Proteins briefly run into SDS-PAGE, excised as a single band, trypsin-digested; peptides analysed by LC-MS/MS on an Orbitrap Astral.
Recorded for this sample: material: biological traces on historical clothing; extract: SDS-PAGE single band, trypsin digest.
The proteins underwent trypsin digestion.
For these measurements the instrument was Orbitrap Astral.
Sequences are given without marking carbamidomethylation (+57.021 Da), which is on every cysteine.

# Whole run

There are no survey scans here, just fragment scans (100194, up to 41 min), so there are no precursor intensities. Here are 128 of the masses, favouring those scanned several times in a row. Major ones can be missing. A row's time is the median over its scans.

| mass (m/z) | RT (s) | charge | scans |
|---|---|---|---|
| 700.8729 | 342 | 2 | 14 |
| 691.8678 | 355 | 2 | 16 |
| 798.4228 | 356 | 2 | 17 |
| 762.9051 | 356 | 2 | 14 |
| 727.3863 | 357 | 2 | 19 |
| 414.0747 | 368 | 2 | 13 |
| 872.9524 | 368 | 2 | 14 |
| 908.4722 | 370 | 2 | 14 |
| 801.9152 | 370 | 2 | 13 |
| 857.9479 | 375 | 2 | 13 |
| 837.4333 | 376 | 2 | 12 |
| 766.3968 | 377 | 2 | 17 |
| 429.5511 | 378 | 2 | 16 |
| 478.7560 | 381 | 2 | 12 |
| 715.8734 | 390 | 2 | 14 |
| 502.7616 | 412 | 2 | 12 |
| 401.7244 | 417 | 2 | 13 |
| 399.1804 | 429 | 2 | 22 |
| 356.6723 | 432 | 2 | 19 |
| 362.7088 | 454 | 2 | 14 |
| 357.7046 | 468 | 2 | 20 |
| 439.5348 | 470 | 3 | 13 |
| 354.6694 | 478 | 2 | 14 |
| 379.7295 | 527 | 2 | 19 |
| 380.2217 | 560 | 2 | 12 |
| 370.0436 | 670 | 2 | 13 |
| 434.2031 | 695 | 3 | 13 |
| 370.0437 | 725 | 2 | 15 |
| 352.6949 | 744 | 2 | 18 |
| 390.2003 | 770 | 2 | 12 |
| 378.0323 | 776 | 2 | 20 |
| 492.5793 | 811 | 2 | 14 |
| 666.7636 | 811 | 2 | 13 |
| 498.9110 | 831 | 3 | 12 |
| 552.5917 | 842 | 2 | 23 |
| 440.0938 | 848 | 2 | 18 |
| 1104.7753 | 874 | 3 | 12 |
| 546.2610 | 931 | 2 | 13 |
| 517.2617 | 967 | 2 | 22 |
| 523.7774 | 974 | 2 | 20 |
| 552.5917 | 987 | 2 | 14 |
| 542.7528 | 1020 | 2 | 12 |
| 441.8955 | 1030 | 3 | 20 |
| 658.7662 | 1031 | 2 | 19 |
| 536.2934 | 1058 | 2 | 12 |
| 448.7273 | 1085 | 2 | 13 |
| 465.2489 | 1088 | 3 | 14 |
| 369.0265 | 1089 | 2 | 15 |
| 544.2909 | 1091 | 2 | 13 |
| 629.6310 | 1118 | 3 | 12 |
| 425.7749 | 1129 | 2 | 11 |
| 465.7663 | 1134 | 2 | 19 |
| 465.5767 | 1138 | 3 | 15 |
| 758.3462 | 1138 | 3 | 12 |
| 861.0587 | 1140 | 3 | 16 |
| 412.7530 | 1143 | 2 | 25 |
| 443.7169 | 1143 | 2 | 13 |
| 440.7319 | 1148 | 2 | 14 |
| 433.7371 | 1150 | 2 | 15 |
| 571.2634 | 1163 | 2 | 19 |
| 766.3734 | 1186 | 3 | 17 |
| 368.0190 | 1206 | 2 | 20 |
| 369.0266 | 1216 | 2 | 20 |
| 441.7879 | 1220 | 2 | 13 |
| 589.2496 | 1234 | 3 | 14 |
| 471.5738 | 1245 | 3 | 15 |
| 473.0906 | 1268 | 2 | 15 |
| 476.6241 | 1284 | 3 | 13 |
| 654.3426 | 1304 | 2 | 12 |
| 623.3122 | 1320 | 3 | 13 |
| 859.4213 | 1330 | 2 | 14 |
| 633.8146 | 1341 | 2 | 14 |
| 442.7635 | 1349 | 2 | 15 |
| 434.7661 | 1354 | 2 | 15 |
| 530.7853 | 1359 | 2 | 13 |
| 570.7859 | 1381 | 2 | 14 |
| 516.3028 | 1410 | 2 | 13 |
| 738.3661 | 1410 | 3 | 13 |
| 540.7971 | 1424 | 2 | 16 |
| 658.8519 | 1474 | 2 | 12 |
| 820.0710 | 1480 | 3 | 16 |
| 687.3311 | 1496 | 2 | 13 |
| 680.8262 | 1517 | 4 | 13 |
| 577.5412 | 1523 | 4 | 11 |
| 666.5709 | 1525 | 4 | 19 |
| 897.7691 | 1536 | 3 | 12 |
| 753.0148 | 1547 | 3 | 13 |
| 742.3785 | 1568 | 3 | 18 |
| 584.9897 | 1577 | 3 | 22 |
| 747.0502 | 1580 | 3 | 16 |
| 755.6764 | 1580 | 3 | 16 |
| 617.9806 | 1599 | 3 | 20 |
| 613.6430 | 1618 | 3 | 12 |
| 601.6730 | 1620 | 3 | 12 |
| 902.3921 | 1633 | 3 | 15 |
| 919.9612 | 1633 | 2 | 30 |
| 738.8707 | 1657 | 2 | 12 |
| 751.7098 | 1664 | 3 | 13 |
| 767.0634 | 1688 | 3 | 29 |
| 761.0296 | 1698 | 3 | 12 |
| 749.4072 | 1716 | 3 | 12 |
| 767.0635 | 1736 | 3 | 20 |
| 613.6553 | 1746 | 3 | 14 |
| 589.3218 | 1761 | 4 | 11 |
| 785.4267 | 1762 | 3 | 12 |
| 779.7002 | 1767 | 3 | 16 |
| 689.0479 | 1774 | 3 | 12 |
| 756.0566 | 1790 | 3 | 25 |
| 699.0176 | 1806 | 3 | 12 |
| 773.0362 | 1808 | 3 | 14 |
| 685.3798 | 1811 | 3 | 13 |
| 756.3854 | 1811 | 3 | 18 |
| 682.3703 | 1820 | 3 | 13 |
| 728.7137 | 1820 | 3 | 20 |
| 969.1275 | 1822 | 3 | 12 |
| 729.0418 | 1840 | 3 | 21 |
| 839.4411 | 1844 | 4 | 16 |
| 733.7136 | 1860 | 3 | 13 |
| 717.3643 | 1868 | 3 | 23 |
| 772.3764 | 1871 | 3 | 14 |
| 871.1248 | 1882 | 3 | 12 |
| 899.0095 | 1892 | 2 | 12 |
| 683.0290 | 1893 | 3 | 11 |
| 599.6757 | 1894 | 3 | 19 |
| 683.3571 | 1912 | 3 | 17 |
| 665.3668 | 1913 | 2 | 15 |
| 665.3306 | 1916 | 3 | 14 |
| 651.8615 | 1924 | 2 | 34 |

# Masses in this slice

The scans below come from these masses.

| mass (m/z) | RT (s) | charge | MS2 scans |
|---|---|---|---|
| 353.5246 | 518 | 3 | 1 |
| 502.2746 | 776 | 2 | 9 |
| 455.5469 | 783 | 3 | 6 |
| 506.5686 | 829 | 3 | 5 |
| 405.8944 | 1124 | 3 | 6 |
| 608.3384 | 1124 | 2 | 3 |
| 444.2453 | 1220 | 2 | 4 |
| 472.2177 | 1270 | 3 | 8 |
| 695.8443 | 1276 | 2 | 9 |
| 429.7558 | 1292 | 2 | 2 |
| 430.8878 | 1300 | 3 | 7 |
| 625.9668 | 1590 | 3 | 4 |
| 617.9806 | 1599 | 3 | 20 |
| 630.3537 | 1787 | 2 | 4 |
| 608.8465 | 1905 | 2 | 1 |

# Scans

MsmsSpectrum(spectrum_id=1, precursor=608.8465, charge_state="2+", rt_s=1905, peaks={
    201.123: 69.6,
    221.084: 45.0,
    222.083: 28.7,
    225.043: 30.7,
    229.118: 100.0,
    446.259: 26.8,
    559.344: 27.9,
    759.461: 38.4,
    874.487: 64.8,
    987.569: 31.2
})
Identified fragments: y4 (446.259); y5 +L (559.344); y9 (987.569); b2 +DI (229.118); a2 (201.123)
ID: DIESIVLGIEK as its M+1 isotope
Conf.: leaning, 80%

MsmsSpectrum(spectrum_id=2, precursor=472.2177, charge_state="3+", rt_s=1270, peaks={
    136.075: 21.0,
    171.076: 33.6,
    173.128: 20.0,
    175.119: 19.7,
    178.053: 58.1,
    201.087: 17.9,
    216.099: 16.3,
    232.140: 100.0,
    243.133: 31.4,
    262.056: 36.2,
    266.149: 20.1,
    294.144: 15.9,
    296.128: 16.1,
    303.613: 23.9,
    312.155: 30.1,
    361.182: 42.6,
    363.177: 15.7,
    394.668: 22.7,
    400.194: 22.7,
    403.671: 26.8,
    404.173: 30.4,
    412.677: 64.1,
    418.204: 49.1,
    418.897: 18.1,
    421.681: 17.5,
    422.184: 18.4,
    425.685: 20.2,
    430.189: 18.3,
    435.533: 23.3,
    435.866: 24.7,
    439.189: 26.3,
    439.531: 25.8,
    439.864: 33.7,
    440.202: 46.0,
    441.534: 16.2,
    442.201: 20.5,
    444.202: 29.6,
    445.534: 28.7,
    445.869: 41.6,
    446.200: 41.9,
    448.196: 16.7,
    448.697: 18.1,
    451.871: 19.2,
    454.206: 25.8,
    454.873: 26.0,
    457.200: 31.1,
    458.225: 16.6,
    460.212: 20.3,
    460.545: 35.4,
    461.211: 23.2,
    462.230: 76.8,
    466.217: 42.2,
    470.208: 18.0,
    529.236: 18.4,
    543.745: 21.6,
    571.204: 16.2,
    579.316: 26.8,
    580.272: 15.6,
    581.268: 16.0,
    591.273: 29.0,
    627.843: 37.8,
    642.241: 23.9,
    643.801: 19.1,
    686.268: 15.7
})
Identified fragments: y1 +R (175.119); y2 +G (232.140); y3 +E (361.182); y4 +T (462.230); y6 +AE(+23.96) (686.268); b2 +QS (216.099); b4 +LE (458.225); y9-H2O++ (470.208); y11-H2O++ (591.273); b3-NH3 (312.155); parent-H2O+++ (466.217)
ID: QSLEASLAETEGR, carrying an aluminium ion in place of three protons (+23.958 Da) at an undetermined site
Conf.: fairly confident, 90%

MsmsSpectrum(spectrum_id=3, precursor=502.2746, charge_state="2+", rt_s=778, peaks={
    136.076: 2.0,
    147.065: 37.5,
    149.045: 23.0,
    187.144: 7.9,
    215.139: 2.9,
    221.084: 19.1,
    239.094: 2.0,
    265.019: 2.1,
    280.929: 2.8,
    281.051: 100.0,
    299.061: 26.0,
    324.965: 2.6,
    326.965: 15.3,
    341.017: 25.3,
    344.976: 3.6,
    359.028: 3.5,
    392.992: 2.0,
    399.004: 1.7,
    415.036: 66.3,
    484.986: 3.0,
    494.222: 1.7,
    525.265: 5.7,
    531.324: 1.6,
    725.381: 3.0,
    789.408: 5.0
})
Identified fragments: y4 (531.324); y6 +EE (789.408); b2 +TL (215.139); a2 (187.144)
ID: TLEERDIK
Conf.: doubtful, 30%

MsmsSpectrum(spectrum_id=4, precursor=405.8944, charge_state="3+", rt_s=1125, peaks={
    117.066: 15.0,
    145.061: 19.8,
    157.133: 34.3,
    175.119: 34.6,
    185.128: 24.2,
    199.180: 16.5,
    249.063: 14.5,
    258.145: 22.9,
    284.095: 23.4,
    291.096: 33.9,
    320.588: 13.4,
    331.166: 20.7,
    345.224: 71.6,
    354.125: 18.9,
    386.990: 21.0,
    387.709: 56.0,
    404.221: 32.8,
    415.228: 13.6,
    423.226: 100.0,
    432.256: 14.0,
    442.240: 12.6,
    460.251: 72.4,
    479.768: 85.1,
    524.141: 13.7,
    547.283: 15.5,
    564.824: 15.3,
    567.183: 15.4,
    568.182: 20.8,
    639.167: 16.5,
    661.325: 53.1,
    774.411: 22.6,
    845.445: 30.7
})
Identified fragments: y1 +R (175.119); y8 (774.411); y8++ (387.709); y9++ +A (423.226)
ID: GLVTASGASTPVR
Conf.: tentative, 60%

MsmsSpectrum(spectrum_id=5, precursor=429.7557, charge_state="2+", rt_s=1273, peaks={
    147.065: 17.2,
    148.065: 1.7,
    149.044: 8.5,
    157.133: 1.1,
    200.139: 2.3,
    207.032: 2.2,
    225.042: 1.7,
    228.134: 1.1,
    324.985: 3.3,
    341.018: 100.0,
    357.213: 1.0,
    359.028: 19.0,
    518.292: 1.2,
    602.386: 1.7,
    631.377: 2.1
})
Identified fragments: y4 (518.292); y5 +L (631.377); b2 +VQ (228.134); a2 (200.139)
ID: VQLTELR
Conf.: tentative, 50%

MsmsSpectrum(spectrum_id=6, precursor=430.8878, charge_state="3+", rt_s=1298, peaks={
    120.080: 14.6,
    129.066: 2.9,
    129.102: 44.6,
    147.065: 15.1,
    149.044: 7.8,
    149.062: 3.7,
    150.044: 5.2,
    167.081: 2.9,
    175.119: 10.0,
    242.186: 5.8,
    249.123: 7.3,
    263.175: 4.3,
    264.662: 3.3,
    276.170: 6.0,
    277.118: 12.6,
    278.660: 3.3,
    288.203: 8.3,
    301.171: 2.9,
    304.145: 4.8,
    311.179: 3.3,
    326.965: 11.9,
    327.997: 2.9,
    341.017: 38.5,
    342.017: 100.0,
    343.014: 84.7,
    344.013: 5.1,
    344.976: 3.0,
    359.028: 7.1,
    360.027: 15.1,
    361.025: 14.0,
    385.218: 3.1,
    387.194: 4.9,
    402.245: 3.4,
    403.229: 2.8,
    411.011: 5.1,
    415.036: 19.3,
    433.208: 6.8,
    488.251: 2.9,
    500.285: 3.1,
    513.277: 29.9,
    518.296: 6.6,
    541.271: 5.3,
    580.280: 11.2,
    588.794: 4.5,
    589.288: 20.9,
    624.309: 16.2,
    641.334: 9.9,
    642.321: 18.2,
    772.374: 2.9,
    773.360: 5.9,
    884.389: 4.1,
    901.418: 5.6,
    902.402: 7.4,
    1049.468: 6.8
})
Identified fragments: y1 +R (175.119); y2 +L (288.203); y3 +N (402.245); y4 +Q(-17.03) (513.277); y5 +E (642.321); y6 +M (773.360); y7 +E (902.402); y8 +F (1049.468); y9++ +K (589.288); b2 +IK (242.186); b4 +FE (518.296); y3-NH3 (385.218); y5-H2O (624.309); y7-H2O (884.389); y9-H2O++ (580.280); b4-H2O (500.285); imm. F (120.080)
ID: IKFEMEQ(-17.03)NLR
Conf.: leaning, 70%
Close rivals: IKFEMEQN(-17.03)LR, doubtful, 5%
Positional isomers that this scan does not fully resolve.

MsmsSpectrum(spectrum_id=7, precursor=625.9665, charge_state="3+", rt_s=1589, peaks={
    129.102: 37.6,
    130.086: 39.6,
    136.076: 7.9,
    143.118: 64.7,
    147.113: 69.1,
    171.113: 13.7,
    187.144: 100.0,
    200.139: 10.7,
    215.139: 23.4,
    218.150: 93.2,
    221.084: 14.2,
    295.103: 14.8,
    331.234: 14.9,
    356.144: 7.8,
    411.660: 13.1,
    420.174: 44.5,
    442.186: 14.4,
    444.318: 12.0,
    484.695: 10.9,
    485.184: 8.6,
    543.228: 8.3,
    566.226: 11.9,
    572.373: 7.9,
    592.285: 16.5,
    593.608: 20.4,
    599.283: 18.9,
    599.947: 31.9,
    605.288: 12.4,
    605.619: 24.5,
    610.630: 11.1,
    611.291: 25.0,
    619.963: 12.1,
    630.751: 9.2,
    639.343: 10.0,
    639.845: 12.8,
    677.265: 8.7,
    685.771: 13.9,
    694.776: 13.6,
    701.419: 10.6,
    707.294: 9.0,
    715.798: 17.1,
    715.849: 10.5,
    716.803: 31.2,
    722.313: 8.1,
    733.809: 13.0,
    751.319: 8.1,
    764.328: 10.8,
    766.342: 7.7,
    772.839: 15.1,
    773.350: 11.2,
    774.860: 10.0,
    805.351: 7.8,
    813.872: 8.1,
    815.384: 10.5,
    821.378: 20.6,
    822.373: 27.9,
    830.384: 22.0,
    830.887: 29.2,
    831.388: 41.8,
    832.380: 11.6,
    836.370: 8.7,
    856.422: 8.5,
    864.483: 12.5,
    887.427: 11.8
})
Identified fragments: y1 +K (147.113); y2 +A (218.150); y3 +I (331.234); y4 +L (444.318); y5 +Q (572.373); y6 +E (701.419); y7 +Y (864.483); y10++ +RQE (639.343); y14+++ (592.285); b2 +TL (215.139); b7++ (442.186); y1-H2O (129.102); y1-NH3 (130.086); y2-H2O (200.139); y13-H2O++ (822.373); b12-H2O++ (764.328); a2 (187.144); parent-H2O+++ (619.963); imm. Y (136.076); y10++ iso1 (639.845)
ID: TLNDMRQEYEQLIAK with an aluminium ion in place of three protons (+23.958 Da) (unlocalised)
Conf.: fairly confident, 90%

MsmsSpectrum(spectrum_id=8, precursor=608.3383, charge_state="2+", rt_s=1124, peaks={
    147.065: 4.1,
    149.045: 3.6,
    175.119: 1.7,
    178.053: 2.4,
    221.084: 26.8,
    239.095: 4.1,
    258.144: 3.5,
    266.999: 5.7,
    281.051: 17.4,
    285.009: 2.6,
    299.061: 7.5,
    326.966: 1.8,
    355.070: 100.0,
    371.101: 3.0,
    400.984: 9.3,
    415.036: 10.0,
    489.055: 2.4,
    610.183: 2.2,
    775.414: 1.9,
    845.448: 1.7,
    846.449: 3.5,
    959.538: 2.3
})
Identified fragments: y1 +R (175.119); y6 (775.414); y7 +A (846.449); y8 +L (959.538)
ID: SAPLAAFERPR as its M+1 isotope
Conf.: leaning, 80%

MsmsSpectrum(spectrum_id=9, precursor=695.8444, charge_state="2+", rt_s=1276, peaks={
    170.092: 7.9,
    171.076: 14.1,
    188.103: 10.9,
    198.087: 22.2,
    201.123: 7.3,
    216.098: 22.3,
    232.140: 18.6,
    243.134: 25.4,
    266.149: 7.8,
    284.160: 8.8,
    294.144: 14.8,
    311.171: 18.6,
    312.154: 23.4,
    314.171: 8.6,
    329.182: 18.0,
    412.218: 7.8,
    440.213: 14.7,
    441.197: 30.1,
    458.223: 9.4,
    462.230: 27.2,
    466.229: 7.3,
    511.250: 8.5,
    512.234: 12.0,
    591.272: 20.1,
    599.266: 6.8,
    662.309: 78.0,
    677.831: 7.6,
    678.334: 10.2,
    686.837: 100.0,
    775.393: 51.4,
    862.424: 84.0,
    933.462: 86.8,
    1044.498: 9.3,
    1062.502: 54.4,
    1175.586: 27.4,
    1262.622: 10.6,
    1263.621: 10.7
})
Against scan 2, this peptide measures about 23.96 Da lighter. The peaks in common include scan 2's b2, b4, y2 and y4. Moved by the same mass: that scan's y6 to 662.309.
Identified fragments: y2 +GR (232.140); y4 +TE (462.230); y5 +E (591.272); y6 +A (662.309); y7 +L (775.393); y8 +S (862.424); y9 +A (933.462); y10 +E (1062.502); y11 +L (1175.586); y12 +S (1262.622); b2 +QS (216.098); b3 +L (329.182); b4 +E (458.223); y10-H2O (1044.498); b2-H2O (198.087); b3-H2O (311.171); b3-NH3 (312.154); b4-H2O (440.213); b4-NH3 (441.197); b5-H2O (511.250); b5-NH3 (512.234); b6-NH3 (599.266); a2 (188.103); parent-H2O++ (686.837); internal SL (201.123); internal LE (243.134); internal LEA (314.171); y12 iso1 (1263.621)
ID: QSLEASLAETEGR
Conf.: confident, 99%

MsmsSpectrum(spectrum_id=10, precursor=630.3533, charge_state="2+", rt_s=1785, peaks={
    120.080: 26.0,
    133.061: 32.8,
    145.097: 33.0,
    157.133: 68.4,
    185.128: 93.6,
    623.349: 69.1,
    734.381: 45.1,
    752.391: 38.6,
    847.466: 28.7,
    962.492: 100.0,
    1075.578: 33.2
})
Identified fragments: y5 (623.349); y6 +E(-18.01) (734.381); y7 +I (847.466); y8 +D (962.492); y9 +L (1075.578); b2 +LA (185.128); a2 (157.133)
ID: LALDIE(-18.01)IATYR
Conf.: tentative, 45%
Close rivals: LALDLE(-18.01)IATYR, tentative, 45%
Mass alone cannot separate the I and L versions.

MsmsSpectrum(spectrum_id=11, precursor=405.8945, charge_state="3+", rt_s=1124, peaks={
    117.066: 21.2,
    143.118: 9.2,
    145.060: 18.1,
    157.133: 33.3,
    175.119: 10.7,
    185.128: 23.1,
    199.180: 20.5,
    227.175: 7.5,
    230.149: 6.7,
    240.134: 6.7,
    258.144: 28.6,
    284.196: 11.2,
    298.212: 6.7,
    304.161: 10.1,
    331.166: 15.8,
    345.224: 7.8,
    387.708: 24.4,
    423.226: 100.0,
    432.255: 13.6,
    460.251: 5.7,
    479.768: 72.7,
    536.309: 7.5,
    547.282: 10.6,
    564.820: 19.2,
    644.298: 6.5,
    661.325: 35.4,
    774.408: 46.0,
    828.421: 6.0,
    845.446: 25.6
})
Identified fragments: y1 +R (175.119); y8 (774.408); y8++ (387.708); y9++ +A (423.226); y9-NH3 (828.421); a2 (143.118)
ID: GLVTASGASTPVR
Conf.: leaning, 70%

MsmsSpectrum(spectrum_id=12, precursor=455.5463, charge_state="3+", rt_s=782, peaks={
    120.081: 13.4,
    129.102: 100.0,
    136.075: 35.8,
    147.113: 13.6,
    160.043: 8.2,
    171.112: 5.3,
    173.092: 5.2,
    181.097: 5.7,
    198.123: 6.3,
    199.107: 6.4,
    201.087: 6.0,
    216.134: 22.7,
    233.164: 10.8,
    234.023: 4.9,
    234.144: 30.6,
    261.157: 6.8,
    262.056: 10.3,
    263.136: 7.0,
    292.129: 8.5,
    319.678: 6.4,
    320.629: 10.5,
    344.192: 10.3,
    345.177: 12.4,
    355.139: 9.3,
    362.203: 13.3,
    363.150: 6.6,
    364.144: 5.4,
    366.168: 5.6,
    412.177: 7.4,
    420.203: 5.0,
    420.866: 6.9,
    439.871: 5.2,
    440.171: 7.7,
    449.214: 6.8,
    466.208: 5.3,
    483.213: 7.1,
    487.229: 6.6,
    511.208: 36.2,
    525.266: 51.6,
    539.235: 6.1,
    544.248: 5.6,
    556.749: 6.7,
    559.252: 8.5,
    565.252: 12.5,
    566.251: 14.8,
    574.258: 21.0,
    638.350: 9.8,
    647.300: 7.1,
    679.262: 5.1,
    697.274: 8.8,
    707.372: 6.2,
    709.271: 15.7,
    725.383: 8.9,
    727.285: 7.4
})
Identified fragments: y1 +K (147.113); y2 +S (234.144); y3 +Q (362.203); y4 +Y (525.266); y4++ (263.136); y5 +L (638.350); y5++ (319.678); y6 +S (725.383); b2 +SK (216.134); b4 +AE(+23.96) (440.171); b5 +A (511.208); b6++ +E (320.629); b7 +S (727.285); b7++ (364.144); b10++ +LYQ (566.251); y1-H2O (129.102); y3-H2O (344.192); y3-NH3 (345.177); y3-NH3++ (173.092); y6-H2O (707.372); b2-H2O (198.123); b2-NH3 (199.107); b7-H2O (709.271); b7-H2O++ (355.139); b8-NH3++ (412.177); a5 (483.213); internal AE (201.087); internal YQ (292.129); imm. Y (136.075)
ID: SKAEAESLYQSK with an aluminium ion in place of three protons (+23.958 Da) (unlocalised)
Conf.: fairly confident, 90%

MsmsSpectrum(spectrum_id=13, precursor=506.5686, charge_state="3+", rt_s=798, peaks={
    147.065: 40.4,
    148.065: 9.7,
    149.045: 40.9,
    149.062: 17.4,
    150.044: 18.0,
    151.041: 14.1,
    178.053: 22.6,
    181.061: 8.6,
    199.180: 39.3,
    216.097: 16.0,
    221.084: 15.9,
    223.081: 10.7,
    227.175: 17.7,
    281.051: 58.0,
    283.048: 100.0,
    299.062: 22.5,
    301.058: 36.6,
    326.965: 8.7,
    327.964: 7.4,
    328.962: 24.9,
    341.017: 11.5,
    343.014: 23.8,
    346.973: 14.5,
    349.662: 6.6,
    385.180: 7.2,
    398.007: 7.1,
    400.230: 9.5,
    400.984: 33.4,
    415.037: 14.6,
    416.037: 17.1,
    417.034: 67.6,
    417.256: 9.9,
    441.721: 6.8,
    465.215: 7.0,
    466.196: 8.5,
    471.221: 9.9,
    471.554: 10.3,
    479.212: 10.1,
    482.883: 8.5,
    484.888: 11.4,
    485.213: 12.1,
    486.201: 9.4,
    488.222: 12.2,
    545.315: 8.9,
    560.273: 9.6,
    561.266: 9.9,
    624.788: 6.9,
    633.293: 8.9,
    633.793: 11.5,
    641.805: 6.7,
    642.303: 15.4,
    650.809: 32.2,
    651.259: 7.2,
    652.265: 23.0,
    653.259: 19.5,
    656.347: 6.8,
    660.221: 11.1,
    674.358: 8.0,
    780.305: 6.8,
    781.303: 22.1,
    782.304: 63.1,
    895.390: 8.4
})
Identified fragments: y3 +NRK (417.256); y4 +Q (545.315); y5++ +E(+23.96) (349.662); y6++ +A (385.180); y7++ +L (441.721); b2 +SQ (216.097); y3-NH3 (400.230); y9-H2O++ (561.266)
ID: SQYEQLAEQNRK and an aluminium ion in place of three protons (+23.958 Da), position not fixed by the fragments
Conf.: tentative, 40%

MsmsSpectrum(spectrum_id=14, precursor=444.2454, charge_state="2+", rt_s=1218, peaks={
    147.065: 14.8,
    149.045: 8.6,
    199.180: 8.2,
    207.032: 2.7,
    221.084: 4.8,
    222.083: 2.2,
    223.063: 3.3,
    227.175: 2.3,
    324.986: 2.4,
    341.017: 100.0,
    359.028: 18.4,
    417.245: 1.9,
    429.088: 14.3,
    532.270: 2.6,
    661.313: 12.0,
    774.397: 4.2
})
Identified fragments: y3 +LER (417.245); y5 +DE (661.313); y6 +L (774.397); b2 +IL (227.175); a2 (199.180)
ID: ILDELER
Conf.: doubtful, 20%
Close rivals: LLDEELR, doubtful, 20%; LLEEEVR, doubtful, 15%; LLEEDLR, doubtful, 5%
The fragments do not clearly separate these candidates.

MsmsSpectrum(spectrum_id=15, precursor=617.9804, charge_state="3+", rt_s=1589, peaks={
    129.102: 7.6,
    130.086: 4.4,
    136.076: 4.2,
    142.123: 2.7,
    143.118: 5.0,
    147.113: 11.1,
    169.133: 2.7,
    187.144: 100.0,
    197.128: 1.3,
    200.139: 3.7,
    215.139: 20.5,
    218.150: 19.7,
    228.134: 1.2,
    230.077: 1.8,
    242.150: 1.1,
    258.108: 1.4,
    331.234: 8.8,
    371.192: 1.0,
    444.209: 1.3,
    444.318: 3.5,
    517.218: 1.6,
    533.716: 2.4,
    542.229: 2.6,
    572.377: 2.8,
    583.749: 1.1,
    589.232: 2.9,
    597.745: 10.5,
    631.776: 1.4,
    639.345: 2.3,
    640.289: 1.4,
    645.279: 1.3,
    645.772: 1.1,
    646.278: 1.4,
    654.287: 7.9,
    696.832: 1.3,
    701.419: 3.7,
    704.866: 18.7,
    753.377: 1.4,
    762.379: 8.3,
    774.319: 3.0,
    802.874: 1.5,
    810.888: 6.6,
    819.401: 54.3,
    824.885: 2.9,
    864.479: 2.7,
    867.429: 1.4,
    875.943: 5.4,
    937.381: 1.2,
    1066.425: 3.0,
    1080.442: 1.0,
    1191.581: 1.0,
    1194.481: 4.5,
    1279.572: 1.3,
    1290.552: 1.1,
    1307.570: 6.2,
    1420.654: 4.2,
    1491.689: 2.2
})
Relative to scan 7, this peptide measures about 23.96 Da lighter. Shared peaks include scan 7's y1, y2, y3, y4, y5, y6, y7 and y10++.
Identified fragments: y1 +K (147.113); y2 +A (218.150); y3 +I (331.234); y4 +L (444.318); y5 +Q (572.377); y6 +E (701.419); y7 +Y (864.479); y10++ +RQE (639.345); y11++ +M (704.866); y12++ +D (762.379); y13++ +N (819.401); y14++ +L (875.943); b2 +TL (215.139); b4 +ND (444.209); y1-H2O (129.102); y1-NH3 (130.086); y2-H2O (200.139); y12-H2O++ (753.377); y13-NH3++ (810.888); y14-NH3++ (867.429); b2-H2O (197.128); b10-H2O++ (631.776); a2 (187.144); internal LN (228.134); internal ND (230.077); internal QL (242.150); internal QE (258.108); internal EQL (371.192); internal NDMR (517.218); imm. Y (136.076)
ID: TLNDMRQEYEQLIAK
Conf.: confident, 99%

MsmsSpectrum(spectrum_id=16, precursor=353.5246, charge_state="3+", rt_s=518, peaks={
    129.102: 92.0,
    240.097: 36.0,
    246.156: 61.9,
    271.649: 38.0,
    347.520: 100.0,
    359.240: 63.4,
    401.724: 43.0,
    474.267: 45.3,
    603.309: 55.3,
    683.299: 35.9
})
Identified fragments: y2 +AR (246.156); y3 +L (359.240); y4 +D (474.267); y5 +E (603.309); y7++ +AK (401.724); b2-NH3 (240.097); b6-NH3 (683.299); parent-H2O+++ (347.520)
ID: QQAKEDLAR
Conf.: confident, 99%

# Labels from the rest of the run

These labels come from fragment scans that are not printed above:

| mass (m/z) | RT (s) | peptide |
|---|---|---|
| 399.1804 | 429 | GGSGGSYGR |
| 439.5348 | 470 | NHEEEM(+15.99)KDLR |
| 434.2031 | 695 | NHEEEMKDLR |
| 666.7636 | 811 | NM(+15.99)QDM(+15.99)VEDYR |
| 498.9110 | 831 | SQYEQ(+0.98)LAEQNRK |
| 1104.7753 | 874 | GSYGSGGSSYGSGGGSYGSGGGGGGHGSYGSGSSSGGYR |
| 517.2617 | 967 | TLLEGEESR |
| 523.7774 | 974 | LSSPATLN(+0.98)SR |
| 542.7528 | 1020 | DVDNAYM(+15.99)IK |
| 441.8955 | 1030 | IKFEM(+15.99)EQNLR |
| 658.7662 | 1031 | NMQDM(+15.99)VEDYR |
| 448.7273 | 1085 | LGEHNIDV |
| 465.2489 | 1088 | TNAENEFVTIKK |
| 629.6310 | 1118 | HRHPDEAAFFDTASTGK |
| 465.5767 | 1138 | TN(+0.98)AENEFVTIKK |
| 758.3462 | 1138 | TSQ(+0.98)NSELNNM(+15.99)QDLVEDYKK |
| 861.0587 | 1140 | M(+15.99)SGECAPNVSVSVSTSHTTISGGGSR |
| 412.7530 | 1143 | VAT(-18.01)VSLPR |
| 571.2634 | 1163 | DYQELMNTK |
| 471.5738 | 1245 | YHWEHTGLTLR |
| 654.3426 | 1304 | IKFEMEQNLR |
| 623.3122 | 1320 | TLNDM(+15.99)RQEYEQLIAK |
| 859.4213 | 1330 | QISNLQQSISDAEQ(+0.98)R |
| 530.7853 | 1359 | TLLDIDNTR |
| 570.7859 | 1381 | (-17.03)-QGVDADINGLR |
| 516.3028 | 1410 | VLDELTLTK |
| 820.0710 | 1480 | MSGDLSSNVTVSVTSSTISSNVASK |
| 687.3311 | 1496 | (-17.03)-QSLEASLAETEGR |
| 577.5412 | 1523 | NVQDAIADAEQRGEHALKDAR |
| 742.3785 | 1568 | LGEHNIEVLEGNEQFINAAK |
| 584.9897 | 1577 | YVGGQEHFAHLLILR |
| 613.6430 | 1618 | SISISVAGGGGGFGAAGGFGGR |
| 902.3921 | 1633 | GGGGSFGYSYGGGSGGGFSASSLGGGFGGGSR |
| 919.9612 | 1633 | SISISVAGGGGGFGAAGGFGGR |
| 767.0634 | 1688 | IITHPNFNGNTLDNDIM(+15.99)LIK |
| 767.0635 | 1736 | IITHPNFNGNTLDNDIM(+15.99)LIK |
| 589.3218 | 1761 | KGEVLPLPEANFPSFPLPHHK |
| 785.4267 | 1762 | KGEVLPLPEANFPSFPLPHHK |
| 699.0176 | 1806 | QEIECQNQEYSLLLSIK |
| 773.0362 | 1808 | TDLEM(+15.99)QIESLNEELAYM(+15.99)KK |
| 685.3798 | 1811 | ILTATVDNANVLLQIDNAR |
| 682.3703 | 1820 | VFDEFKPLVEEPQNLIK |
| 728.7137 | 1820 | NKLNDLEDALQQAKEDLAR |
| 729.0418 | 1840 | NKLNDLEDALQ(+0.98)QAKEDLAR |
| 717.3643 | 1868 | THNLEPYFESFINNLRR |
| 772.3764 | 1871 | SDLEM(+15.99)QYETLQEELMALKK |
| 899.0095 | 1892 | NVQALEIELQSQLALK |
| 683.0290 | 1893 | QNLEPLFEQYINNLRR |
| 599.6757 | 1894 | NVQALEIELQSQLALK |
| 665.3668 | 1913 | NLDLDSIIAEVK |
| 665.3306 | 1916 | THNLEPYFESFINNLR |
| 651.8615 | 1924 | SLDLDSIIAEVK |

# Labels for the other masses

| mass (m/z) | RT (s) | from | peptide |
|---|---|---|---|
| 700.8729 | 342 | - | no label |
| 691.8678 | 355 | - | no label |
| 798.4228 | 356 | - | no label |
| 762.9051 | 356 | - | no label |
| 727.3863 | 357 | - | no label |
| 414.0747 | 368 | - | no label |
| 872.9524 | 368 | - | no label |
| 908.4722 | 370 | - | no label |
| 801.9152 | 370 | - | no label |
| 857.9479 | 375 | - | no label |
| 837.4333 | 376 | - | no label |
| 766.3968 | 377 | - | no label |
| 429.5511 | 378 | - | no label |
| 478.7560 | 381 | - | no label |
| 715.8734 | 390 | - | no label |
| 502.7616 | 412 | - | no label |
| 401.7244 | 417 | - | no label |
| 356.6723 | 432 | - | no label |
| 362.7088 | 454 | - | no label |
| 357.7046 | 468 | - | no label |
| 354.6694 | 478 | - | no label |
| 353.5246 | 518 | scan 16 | QQAKEDLAR |
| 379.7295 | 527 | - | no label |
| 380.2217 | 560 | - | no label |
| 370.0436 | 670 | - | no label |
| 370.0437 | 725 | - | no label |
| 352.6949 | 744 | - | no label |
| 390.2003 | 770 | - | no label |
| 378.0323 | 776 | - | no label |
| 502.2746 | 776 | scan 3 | TLEERDIK (only a guess) |
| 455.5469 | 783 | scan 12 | SKAEAESLYQSK and an aluminium ion in place of three protons (+23.958 Da), position not fixed by the fragments |
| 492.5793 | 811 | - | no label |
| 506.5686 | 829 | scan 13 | SQYEQLAEQNRK with an aluminium ion in place of three protons (+23.958 Da) (unlocalised) (only a guess) |
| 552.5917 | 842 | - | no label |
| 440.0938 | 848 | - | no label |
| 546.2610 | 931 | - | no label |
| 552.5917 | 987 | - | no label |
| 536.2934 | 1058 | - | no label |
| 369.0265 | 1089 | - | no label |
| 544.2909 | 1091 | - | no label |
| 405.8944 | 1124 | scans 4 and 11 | GLVTASGASTPVR (uncertain) |
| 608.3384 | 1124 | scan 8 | SAPLAAFERPR as its M+1 isotope (uncertain) |
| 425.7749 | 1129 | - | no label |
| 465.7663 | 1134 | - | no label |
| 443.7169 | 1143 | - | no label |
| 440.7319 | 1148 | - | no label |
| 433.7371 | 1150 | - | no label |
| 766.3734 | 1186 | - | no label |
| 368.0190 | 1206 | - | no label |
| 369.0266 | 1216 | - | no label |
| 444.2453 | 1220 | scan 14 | ILDELER (only a guess) |
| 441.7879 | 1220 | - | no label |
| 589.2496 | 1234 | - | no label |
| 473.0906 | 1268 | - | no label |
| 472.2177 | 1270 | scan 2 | QSLEASLAETEGR with an aluminium ion in place of three protons (+23.958 Da); the site is not settled |
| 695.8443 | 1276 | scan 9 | QSLEASLAETEGR |
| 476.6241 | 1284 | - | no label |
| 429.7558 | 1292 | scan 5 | VQLTELR (uncertain) |
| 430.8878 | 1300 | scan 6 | IKFEMEQ(-17.03)NLR (uncertain) |
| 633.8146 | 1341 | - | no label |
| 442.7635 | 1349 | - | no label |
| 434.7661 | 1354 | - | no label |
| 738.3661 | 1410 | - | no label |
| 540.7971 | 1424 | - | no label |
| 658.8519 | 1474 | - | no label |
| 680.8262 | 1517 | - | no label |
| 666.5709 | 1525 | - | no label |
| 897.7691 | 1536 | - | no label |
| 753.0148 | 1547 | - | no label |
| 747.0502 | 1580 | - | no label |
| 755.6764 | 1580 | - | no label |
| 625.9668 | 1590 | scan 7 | TLNDMRQEYEQLIAK plus an aluminium ion in place of three protons (+23.958 Da), site not determined |
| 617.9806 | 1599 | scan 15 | TLNDMRQEYEQLIAK |
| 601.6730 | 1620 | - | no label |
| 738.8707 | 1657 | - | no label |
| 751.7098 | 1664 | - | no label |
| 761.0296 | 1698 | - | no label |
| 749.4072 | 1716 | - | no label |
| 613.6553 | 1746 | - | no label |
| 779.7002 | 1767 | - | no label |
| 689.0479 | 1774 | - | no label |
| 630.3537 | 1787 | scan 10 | LALDIE(-18.01)IATYR (I or L uncertain) |
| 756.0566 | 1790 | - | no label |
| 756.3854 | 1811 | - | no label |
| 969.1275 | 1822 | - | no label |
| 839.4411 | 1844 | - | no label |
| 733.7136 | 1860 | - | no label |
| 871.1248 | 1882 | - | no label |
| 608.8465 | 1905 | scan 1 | DIESIVLGIEK as its M+1 isotope (uncertain) |
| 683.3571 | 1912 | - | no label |